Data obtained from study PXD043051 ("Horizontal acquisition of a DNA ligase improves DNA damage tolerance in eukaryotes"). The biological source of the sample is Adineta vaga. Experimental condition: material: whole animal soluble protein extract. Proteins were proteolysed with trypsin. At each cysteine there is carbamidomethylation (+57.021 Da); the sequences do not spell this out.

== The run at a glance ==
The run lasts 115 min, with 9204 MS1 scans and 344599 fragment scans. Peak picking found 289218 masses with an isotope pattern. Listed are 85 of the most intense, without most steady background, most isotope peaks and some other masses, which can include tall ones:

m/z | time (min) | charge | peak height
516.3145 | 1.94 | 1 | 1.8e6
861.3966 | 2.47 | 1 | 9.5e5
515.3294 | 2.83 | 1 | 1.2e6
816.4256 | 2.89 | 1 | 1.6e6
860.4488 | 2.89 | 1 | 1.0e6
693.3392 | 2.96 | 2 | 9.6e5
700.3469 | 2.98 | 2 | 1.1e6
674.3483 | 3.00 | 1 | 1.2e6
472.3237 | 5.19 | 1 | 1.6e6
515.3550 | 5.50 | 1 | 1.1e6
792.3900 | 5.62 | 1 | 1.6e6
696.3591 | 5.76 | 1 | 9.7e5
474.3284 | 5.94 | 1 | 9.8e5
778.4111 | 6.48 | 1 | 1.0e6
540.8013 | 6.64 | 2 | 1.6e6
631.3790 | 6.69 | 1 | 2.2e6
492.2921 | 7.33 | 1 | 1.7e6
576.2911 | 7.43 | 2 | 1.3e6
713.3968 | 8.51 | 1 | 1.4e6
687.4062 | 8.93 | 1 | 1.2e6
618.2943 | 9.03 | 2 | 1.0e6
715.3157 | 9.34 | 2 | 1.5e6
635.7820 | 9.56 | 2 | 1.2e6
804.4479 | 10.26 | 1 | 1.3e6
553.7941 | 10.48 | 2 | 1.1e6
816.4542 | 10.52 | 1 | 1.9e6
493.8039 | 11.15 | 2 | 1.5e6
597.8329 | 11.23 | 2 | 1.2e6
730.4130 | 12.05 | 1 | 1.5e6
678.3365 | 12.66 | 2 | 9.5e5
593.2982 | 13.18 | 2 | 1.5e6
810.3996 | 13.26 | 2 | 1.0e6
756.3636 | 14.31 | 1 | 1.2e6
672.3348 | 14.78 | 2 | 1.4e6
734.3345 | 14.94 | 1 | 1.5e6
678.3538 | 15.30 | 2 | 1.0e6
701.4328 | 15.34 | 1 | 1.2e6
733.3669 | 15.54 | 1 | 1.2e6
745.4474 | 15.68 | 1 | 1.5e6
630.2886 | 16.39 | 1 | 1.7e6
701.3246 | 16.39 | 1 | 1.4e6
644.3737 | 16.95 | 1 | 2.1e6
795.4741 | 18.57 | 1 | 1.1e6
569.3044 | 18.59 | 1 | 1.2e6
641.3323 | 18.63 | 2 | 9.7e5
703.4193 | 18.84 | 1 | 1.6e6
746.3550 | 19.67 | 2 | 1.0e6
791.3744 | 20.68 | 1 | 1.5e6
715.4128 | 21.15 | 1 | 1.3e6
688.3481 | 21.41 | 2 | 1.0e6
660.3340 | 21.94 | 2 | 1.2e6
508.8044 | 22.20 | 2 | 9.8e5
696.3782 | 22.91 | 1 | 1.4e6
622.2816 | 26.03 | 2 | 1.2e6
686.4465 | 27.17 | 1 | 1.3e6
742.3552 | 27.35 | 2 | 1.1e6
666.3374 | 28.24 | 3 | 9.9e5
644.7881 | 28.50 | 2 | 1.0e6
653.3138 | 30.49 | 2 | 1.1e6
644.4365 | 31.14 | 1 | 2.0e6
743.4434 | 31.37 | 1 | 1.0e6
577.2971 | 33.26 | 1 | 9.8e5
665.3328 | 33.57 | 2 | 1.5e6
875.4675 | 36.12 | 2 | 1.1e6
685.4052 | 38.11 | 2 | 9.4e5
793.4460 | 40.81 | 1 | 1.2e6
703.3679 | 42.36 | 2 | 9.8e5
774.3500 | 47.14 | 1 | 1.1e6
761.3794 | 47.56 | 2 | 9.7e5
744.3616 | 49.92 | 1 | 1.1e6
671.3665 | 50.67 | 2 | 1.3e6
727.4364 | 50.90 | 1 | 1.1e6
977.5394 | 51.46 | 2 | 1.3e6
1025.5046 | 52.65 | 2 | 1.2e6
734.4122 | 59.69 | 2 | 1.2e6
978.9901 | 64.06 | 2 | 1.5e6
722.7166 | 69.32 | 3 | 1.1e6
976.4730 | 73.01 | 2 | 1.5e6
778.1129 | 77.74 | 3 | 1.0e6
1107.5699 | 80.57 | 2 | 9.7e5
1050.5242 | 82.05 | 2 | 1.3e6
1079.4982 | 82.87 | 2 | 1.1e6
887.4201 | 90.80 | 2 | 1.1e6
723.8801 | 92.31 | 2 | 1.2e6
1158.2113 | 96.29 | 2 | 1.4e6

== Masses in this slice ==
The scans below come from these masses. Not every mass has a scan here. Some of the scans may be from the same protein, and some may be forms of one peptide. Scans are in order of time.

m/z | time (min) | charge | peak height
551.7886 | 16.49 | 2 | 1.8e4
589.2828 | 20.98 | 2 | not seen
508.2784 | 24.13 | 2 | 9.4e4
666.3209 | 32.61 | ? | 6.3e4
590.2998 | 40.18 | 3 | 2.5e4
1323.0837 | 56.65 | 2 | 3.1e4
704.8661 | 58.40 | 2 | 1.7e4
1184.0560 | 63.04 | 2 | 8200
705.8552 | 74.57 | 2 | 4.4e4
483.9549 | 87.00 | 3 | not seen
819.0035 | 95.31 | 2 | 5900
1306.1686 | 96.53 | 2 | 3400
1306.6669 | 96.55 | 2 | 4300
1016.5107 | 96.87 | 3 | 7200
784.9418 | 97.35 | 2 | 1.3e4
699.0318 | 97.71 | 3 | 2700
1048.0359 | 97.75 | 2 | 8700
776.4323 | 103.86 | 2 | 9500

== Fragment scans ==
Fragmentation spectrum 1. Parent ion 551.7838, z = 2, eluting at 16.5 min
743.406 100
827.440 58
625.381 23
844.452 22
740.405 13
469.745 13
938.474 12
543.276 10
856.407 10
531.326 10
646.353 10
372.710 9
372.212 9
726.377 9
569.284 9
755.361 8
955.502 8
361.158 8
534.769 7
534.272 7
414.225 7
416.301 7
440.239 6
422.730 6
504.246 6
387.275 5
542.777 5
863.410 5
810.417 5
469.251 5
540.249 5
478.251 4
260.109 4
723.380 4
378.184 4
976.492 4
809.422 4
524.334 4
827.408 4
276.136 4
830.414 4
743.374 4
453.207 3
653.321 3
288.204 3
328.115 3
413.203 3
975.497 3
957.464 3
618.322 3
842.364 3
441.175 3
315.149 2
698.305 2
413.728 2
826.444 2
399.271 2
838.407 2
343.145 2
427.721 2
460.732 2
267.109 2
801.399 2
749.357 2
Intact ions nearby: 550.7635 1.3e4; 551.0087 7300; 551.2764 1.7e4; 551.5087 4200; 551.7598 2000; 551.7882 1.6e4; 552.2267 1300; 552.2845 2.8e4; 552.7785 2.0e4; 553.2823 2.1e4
ID: FQSDTHVLR [99%]
Source protein: NOC3-like protein (B2ZF82, Adineta vaga)
Peak annotations:
276.136 → b2
288.204 → y2
387.275 → y3
414.225 → y7(2+)
441.175 → int(SDTH)
469.251 → y8-H2O(2+)
469.745 → y8-NH3(2+)
478.251 → y8(2+)
524.334 → y4
542.777 → p-H2O(2+)
543.276 → p-NH3(2+)
625.381 → y5
723.380 → y6-NH3
740.405 → y6
809.422 → y7-H2O
810.417 → y7-NH3
827.440 → y7
938.474 → y8-NH3
955.502 → y8

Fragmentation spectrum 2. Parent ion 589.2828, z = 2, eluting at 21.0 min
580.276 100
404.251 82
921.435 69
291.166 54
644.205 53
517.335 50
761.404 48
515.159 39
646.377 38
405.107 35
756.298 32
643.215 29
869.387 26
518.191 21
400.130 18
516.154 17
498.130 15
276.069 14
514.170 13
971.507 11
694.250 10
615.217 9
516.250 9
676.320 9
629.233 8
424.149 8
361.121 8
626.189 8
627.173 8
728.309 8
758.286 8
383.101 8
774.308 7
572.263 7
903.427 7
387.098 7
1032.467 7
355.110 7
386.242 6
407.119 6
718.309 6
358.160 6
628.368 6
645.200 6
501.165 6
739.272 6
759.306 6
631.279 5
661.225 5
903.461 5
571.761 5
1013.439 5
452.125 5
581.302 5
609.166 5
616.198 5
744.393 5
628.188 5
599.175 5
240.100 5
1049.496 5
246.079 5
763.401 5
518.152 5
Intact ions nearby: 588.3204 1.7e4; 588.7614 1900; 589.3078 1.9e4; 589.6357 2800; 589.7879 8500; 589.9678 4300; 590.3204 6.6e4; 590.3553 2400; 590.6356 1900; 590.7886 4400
ID: QQCDEILSGK [99%]
Source protein: NOC3-like protein (B2ZF82, Adineta vaga)
Peak annotations:
240.100 → b2-NH3
291.166 → y3
358.160 → int(DEI)
386.242 → y4-H2O
387.098 → int(CDE-H2O)
400.130 → b3-NH3
404.251 → y4
405.107 → int(CDE)
514.170 → b4-H2O
515.159 → b4-NH3
516.250 → y9-H2O(2+)
517.335 → y5
518.191 → int(CDEI)
580.276 → p-H2O(2+)
628.368 → y6-H2O
643.215 → b5-H2O
646.377 → y6
661.225 → b5
756.298 → b6-H2O
761.404 → y7
774.308 → b6
869.387 → b7-H2O
903.427 → y8-H2O
921.435 → y8
1013.439 → b9-H2O
1032.467 → y9-NH3
1049.496 → y9

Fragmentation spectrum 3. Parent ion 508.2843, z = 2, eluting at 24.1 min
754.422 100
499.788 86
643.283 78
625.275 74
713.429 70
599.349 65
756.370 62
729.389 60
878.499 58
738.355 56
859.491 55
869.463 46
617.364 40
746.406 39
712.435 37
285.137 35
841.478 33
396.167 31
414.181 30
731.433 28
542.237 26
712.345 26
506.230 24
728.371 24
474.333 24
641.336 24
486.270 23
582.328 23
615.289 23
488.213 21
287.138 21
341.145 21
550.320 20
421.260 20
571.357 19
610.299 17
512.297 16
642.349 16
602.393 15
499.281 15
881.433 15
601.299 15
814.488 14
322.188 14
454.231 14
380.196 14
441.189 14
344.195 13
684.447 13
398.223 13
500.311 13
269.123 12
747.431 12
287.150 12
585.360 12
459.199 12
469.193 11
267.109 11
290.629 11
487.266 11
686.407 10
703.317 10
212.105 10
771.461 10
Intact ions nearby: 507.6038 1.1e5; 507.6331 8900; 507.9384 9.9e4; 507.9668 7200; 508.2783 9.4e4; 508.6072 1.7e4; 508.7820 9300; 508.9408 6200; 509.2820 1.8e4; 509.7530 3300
ID: HFEQTLLK [99%]
Source protein: NOC3-like protein (B2ZF82, Adineta vaga)
Peak annotations:
285.137 → b2
396.167 → b3-H2O
414.181 → b3
474.333 → y4
499.281 → p-H2O(2+)
506.230 → int(FEQT)
542.237 → b4
585.360 → y5-NH3
602.393 → y5
615.289 → a5
625.275 → b5-H2O
643.283 → b5
713.429 → y6-H2O
731.433 → y6
738.355 → b6-H2O
756.370 → b6
869.463 → b7
878.499 → y7

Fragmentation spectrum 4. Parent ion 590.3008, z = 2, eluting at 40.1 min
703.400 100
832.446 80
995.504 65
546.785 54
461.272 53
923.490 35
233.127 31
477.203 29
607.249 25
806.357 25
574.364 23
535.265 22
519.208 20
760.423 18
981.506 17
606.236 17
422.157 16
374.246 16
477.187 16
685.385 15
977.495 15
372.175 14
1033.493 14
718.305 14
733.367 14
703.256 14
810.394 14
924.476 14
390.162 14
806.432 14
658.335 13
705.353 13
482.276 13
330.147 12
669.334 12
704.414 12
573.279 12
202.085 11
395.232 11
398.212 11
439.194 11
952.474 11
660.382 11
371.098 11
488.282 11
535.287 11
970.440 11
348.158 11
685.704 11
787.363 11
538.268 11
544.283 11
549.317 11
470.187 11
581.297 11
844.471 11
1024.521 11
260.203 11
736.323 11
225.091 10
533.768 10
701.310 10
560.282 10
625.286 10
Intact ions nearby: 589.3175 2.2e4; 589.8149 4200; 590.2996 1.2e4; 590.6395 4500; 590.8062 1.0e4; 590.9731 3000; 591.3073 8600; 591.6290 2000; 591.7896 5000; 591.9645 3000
ID: SPYEEISNLK [99%]
Source protein: NOC3-like protein (B2ZF82, Adineta vaga)
Peak annotations:
202.085 → int(SN)
260.203 → y2
330.147 → b3-H2O
348.158 → b3
374.246 → y3
422.157 → int(YEE)
461.272 → y4
477.203 → b4
519.208 → int(PYEE)
538.268 → y9-NH3(2+)
546.785 → y9(2+)
574.364 → y5
581.297 → p-H2O(2+)
606.236 → b5
685.385 → y6-H2O
701.310 → b6-H2O
703.400 → y6
806.357 → b7
832.446 → y7
977.495 → y8-H2O
995.504 → y8
1033.493 → b9

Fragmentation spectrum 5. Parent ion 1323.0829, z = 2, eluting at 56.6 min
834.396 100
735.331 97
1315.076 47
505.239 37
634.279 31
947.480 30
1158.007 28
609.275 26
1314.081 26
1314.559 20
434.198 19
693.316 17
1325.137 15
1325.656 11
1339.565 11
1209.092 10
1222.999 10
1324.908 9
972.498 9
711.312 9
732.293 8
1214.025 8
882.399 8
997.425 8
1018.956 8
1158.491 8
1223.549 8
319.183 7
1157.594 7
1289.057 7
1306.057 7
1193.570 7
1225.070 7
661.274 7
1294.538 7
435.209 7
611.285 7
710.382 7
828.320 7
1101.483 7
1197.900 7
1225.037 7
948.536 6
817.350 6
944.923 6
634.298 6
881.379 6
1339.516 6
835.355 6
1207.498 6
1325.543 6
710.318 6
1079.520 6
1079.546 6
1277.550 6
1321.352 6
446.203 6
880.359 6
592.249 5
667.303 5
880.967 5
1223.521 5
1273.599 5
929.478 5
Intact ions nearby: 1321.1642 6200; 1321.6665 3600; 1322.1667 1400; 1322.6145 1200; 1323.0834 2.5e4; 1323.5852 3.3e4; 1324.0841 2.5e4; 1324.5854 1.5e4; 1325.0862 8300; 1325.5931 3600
ID: no reliable match

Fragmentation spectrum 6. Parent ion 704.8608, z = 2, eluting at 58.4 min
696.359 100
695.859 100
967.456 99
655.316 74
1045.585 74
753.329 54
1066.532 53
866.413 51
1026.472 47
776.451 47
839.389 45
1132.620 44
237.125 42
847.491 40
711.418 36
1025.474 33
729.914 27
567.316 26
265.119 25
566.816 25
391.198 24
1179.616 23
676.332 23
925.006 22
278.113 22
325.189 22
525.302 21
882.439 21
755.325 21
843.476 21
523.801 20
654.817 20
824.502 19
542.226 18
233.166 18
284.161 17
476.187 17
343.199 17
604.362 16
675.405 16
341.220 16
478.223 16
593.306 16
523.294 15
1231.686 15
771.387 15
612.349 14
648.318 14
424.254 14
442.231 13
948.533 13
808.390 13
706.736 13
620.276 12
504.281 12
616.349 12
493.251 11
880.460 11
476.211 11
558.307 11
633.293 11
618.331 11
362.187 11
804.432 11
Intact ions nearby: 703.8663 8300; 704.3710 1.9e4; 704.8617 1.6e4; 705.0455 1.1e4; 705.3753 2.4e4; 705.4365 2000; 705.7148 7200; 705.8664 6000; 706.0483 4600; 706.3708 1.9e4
ID: QTIVTLCDSIMK [98%]
Source protein: NOC3-like protein (B2ZF82, Adineta vaga)
Peak annotations:
325.189 → b3-H2O
343.199 → b3
424.254 → b4-H2O
525.302 → b5-H2O
695.859 → p-H2O(2+)
696.359 → p-NH3(2+)
753.329 → y6
866.413 → y7
967.456 → y8
1066.532 → y9
1179.616 → y10
Likely co-fragmented peptide: TYYNILNVSPTATASEIKK (3+), giving b2 265.119, b4 542.226, y6 675.405, y7 776.451, y8 847.491, b7 882.439, y9 948.533, y11 1132.620, y12 1231.686

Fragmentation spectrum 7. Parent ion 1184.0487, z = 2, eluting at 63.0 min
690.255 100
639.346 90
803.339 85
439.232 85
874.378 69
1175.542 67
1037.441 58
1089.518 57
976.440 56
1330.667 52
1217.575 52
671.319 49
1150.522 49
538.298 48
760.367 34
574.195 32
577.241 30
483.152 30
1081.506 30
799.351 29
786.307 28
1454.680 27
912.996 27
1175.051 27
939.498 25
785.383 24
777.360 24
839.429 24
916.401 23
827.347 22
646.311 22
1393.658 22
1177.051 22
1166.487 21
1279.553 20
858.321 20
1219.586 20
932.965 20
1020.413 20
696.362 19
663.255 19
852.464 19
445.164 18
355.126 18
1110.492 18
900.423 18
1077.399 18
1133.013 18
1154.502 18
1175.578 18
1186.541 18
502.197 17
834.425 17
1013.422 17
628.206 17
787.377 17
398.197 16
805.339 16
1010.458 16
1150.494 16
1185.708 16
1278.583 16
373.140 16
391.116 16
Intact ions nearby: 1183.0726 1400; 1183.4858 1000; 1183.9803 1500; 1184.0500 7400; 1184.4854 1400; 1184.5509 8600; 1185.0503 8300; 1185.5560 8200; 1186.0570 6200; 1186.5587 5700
ID: SCQENALAYLQLTDNNQQEK [90%]
Source protein: NOC3-like protein (B2ZF82, Adineta vaga)
Peak annotations:
646.311 → y5
690.255 → b6
760.367 → y6
786.307 → b7-NH3
803.339 → b7
839.429 → y14(2+)
874.378 → b8
976.440 → y8
1020.413 → b9-NH3
1037.441 → b9
1089.518 → y9
1150.522 → b10
1175.051 → p-H2O(2+)
1175.542 → p-NH3(2+)
1217.575 → y10
1278.583 → b11
1330.667 → y11

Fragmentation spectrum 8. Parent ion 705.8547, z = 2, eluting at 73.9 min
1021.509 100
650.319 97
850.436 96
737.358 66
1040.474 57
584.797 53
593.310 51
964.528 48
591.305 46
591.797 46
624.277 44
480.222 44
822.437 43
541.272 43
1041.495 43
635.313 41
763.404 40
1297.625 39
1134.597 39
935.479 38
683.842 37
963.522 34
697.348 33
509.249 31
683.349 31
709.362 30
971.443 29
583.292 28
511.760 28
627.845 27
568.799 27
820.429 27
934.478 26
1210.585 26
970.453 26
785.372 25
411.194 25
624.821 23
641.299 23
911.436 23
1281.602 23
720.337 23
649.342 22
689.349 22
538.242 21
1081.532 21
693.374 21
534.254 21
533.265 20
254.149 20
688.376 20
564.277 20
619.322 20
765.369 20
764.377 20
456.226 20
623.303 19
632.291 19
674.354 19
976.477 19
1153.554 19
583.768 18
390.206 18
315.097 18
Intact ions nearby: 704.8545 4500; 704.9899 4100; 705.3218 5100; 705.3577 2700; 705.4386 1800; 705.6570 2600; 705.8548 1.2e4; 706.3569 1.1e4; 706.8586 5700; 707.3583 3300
ID: no confident match

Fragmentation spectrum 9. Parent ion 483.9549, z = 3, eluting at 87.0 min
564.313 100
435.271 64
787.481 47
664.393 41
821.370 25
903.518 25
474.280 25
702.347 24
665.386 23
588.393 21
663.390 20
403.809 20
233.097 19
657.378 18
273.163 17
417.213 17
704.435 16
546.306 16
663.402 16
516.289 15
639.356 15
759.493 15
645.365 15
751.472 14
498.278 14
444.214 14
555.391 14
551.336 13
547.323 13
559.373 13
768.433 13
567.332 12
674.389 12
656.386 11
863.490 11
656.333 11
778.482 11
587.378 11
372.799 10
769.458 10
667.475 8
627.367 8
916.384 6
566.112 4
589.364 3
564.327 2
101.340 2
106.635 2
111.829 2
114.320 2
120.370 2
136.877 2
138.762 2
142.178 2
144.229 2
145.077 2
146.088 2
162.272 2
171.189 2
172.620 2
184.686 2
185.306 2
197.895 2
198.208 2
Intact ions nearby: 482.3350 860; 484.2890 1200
ID: KLTMLSLVELFR [99%]
Source protein: NOC3-like protein (B2ZF82, Adineta vaga)
Peak annotations:
435.271 → y3
474.280 → b4
546.306 → y4-H2O
564.313 → y4
645.365 → y5-H2O
656.386 → b6-H2O
663.390 → y5
674.389 → b6
769.458 → b7-H2O
787.481 → b7
863.490 → y7

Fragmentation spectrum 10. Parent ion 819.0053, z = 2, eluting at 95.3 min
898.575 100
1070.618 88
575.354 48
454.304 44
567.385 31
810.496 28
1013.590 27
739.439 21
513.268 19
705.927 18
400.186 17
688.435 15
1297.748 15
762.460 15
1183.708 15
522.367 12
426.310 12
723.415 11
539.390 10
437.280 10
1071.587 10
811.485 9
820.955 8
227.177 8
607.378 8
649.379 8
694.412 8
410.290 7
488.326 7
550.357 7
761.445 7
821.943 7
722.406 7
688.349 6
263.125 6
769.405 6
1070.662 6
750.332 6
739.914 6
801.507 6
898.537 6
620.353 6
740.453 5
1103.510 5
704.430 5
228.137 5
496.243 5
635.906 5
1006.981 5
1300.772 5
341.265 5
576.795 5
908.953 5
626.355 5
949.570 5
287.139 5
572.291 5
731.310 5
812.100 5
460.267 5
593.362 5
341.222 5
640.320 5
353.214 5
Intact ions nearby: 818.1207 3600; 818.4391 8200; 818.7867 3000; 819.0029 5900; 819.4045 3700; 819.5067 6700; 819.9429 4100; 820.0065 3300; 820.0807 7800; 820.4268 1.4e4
ID: LLLNLGDPLISLTVR [99%]
Source protein: NOC3-like protein (B2ZF82, Adineta vaga)
Peak annotations:
227.177 → b2
341.222 → int(LLN)
400.186 → int(NLGD)
426.310 → a4
437.280 → b4-NH3
454.304 → b4
488.326 → y4
539.390 → a5
550.357 → b5-NH3
567.385 → b5
575.354 → y5
607.378 → b6-NH3
649.379 → y12(2+)
688.435 → y6
705.927 → y13(2+)
722.406 → b7-NH3
739.439 → b7
762.460 → y14(2+)
801.507 → y7
810.496 → p-NH3(2+)
898.575 → y8
949.570 → b9
1013.590 → y9
1070.618 → y10
1183.708 → y11
1297.748 → y12

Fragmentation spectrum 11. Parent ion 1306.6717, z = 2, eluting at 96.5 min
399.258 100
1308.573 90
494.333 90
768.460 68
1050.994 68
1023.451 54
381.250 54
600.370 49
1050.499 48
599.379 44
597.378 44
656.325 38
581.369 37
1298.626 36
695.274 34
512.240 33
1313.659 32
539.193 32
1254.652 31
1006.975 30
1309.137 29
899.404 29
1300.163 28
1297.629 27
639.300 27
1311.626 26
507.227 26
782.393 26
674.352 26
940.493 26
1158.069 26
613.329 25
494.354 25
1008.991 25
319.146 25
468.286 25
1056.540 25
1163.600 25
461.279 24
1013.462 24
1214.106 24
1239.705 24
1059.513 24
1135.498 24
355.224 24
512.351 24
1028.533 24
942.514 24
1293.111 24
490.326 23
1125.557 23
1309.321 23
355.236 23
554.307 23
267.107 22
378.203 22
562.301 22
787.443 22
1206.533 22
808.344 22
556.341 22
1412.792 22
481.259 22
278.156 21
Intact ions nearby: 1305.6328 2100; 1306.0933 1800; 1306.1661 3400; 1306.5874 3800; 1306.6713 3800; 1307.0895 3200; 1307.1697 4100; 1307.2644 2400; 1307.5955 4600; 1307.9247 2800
ID: ALLTISPMITEQLFDNEFSGSGIK via the M+1 peak [55%]; or none of these [45%]
Source protein: NOC3-like protein (B2ZF82, Adineta vaga), if the peptide is right
Peak annotations:
381.250 → b4-H2O
399.258 → b4
461.279 → y5
494.333 → b5-H2O
512.351 → b5
581.369 → b6-H2O
599.379 → b6
1006.975 → y18(2+)
1050.499 → y19(2+)
1050.994 → y19(2+) isotope
1214.106 → y22(2+)
1313.659 → y12

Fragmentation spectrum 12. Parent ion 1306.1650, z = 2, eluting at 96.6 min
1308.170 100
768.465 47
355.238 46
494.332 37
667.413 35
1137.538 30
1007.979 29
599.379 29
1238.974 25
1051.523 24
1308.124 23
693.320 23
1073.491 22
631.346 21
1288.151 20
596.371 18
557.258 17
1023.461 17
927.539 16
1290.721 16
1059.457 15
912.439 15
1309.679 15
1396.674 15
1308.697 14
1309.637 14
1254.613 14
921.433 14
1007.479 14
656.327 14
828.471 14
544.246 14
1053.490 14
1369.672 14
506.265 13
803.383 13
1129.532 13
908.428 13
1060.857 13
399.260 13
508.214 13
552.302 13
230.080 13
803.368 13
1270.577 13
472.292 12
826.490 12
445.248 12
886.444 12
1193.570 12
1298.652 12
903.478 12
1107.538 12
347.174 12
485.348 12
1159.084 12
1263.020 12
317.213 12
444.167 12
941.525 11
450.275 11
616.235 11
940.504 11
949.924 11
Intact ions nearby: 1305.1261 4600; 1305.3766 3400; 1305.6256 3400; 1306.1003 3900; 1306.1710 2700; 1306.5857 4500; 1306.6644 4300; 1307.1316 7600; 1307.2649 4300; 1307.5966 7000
ID: ALLTISPMITEQLFDNEFSGSGIK [60%]; or none of these [40%]
Source protein: NOC3-like protein (B2ZF82, Adineta vaga), if the peptide is right
Peak annotations:
317.213 → y3
399.260 → b4
494.332 → b5-H2O
599.379 → b6
921.433 → y9-NH3
1053.490 → y10

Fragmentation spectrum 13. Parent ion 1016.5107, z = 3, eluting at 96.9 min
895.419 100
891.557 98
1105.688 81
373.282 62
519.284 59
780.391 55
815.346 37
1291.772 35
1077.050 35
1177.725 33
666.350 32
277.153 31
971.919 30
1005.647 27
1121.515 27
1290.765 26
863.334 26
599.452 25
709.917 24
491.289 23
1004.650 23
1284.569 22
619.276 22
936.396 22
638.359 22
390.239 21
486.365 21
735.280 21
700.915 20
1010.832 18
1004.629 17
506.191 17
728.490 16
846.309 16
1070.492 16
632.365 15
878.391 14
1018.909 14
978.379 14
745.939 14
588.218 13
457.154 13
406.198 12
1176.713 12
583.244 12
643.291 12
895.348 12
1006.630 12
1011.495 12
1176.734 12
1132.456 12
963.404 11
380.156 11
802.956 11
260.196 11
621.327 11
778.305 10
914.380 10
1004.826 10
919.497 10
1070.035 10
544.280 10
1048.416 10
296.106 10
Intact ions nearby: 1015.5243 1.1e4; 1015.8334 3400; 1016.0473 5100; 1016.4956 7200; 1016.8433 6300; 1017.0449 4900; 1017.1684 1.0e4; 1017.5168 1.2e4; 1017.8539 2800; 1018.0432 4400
ID: YLIEFNDPEYCNAQNATIYELILLK [99%]
Source protein: NOC3-like protein (B2ZF82, Adineta vaga)
Peak annotations:
260.196 → y2
277.153 → b2
373.282 → y3
390.239 → b3
406.198 → int(IYE)
486.365 → y4
491.289 → a4
506.191 → int(EFND)
519.284 → b4
599.452 → y5
638.359 → a5
666.350 → b5
700.915 → y12-H2O(2+)
709.917 → y12(2+)
728.490 → y6
735.280 → int(PEYCNA)
780.391 → b6
878.391 → b7-NH3
891.557 → y7
895.419 → b7
1004.629 → y8
1010.832 → p-NH3(3+)
1077.050 → y18(2+)
1105.688 → y9
1121.515 → b9
1176.734 → y10
1284.569 → b10
1290.765 → y11
1291.772 → y11 isotope

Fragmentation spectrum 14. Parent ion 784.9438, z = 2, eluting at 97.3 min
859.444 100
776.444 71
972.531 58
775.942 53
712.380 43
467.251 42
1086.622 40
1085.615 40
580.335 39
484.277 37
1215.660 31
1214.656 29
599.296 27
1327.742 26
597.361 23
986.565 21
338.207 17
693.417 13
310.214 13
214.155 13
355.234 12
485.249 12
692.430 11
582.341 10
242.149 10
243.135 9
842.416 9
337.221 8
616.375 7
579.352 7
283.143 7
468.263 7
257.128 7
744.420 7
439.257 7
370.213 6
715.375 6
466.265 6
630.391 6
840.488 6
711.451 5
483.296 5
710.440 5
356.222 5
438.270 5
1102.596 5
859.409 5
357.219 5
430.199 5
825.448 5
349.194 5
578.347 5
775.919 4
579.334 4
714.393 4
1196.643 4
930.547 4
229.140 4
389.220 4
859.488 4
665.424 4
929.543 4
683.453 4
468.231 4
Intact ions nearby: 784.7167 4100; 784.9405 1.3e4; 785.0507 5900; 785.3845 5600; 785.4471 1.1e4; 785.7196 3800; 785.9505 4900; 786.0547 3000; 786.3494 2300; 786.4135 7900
ID: QIIELIFLNYFR [99%]
Source protein: NOC3-like protein (B2ZF82, Adineta vaga)
Peak annotations:
214.155 → a2
242.149 → b2
243.135 → int(IE)
337.221 → b3-H2O
338.207 → b3-NH3
355.234 → b3
466.265 → b4-H2O
467.251 → b4-NH3
484.277 → b4
485.249 → y3
579.352 → b5-H2O
580.335 → b5-NH3
597.361 → b5
599.296 → y4
692.430 → b6-H2O
693.417 → b6-NH3
710.440 → b6
712.380 → y5
775.942 → p-H2O(2+)
776.444 → p-H2O(2+) isotope
840.488 → b7-NH3
842.416 → y6-NH3
859.444 → y6
972.531 → y7
1085.615 → y8
1086.622 → y8 isotope
1196.643 → y9-H2O
1214.656 → y9
1215.660 → y9 isotope
1327.742 → y10

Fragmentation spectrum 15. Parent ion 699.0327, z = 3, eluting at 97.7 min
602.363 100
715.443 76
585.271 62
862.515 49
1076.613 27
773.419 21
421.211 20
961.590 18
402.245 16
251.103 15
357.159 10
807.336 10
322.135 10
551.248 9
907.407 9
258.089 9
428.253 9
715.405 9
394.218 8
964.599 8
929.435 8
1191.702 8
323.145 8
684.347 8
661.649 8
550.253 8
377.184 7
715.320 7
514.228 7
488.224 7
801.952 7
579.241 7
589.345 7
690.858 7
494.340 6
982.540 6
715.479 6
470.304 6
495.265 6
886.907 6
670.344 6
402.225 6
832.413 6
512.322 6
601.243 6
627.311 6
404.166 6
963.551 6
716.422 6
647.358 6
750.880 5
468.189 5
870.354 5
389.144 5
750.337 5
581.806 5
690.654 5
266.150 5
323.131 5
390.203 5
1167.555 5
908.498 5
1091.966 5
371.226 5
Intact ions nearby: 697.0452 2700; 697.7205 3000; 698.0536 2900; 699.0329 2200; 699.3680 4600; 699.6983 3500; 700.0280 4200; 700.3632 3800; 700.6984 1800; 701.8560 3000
ID: SYAVEPCVLDVFLSLNIR [65%]; or SYAVEPCVLDVFISLNIR [35%]
Source protein: NOC3-like protein (B2ZF82, Adineta vaga)
Peak annotations under the best match:
251.103 → b2
258.089 → int(PC)
322.135 → b3
357.159 → int(PCV)
402.245 → y3
421.211 → b4
428.253 → int(LSLN)
550.253 → b5
585.271 → int(PCVLD)
602.363 → y5
715.443 → y6
773.419 → y13(2+)
807.336 → b7
862.515 → y7
961.590 → y8
1076.613 → y9

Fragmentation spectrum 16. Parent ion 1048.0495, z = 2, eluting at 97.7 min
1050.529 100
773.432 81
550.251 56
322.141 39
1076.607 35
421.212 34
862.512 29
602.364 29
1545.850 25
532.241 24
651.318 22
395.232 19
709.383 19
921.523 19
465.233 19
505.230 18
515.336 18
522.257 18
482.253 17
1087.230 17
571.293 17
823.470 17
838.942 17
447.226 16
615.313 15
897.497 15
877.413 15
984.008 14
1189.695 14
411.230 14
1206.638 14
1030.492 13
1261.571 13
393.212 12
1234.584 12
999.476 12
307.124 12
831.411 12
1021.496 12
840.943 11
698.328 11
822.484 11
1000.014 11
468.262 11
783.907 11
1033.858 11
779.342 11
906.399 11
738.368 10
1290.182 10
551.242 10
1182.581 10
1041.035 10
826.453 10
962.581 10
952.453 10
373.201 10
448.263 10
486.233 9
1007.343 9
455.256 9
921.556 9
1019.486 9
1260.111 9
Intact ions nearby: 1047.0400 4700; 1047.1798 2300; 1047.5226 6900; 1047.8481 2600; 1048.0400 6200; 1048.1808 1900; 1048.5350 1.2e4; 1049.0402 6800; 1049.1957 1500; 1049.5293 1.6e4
ID: SYAVEPCVLDVFLSLNIR [60%]; or SYAVEPCVLDVFISLNIR [30%]
Source protein: NOC3-like protein (B2ZF82, Adineta vaga)
Peak annotations under the best match:
322.141 → b3
393.212 → a4
421.212 → b4
515.336 → y4
522.257 → a5
532.241 → b5-H2O
550.251 → b5
602.364 → y5
773.432 → y13(2+)
862.512 → y7
906.399 → b8
1019.486 → b9
1076.607 → y9
1189.695 → y10
1545.850 → y13

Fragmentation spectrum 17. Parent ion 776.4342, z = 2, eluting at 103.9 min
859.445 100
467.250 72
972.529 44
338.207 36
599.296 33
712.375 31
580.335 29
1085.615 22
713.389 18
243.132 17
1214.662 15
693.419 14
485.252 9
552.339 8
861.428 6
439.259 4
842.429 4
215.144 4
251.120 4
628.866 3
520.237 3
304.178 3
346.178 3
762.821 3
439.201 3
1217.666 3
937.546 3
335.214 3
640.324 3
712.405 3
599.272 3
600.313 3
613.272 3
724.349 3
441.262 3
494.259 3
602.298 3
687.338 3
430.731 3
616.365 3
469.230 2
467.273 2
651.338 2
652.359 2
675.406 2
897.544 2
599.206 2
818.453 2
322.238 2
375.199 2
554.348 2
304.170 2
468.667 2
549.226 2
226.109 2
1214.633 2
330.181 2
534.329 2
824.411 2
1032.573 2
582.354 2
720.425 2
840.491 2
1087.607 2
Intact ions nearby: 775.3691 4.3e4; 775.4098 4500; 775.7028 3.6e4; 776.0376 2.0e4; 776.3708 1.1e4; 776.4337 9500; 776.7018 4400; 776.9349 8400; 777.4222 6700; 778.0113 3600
Compared with scan 14, this peptide measures about 17.02 Da lighter. Shared peaks include scan 14's y3, y4, y5, y6, y7, y8 and y9. Shifted by that mass: that scan's b3 to 338.207, b4 to 467.250, b5 to 580.335, b6 to 693.419.
ID: (-17.03)-QIIELIFLNYFR [99%]
Source protein: NOC3-like protein (B2ZF82, Adineta vaga)
Peak annotations:
243.132 → int(IE)
304.178 → y2-H2O
338.207 → b3
439.259 → a4
467.250 → b4
485.252 → y3
552.339 → a5
580.335 → b5
599.296 → y4
675.406 → b6-H2O
693.419 → b6
712.375 → y5
712.405 → y11-NH3(2+)
840.491 → b7
842.429 → y6-NH3
859.445 → y6
972.529 → y7
1085.615 → y8
1214.662 → y9

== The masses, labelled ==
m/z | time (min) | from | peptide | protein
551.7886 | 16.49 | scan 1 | FQSDTHVLR | NOC3-like protein (B2ZF82)
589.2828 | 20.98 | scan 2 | QQCDEILSGK | NOC3-like protein (B2ZF82)
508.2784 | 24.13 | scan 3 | HFEQTLLK | NOC3-like protein (B2ZF82)
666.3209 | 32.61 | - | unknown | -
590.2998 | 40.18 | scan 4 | SPYEEISNLK | NOC3-like protein (B2ZF82)
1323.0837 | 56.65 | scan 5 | unknown | -
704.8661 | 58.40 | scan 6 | QTIVTLCDSIMK | NOC3-like protein (B2ZF82)
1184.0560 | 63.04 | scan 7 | SCQENALAYLQLTDNNQQEK | NOC3-like protein (B2ZF82)
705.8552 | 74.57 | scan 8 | unknown | -
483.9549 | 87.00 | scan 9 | KLTMLSLVELFR | NOC3-like protein (B2ZF82)
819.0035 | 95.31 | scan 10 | LLLNLGDPLISLTVR | NOC3-like protein (B2ZF82)
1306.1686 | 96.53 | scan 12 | ALLTISPMITEQLFDNEFSGSGIK (uncertain) | NOC3-like protein (B2ZF82), if the peptide is right
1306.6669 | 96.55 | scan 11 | ALLTISPMITEQLFDNEFSGSGIK via the M+1 peak (uncertain) | NOC3-like protein (B2ZF82), if the peptide is right
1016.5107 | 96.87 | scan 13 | YLIEFNDPEYCNAQNATIYELILLK | NOC3-like protein (B2ZF82)
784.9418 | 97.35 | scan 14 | QIIELIFLNYFR | NOC3-like protein (B2ZF82)
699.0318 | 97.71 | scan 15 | SYAVEPCVLDVFLSLNIR (I or L uncertain) | NOC3-like protein (B2ZF82)
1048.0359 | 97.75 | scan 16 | SYAVEPCVLDVFLSLNIR (I or L uncertain) | NOC3-like protein (B2ZF82)
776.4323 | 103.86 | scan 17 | (-17.03)-QIIELIFLNYFR | NOC3-like protein (B2ZF82)

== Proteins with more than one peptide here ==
- Scans 1, 2, 3, 4, 6, 7, 9, 10, 13, 14, 15, 16 and 17: 11 peptides of NOC3-like protein (B2ZF82, Adineta vaga). These scans cover residues 195-216, 220-246, 291-298, 413-430, 489-500, 671-695 and 704-742 of its 744 residues. Scans 11 and 12 may belong here too.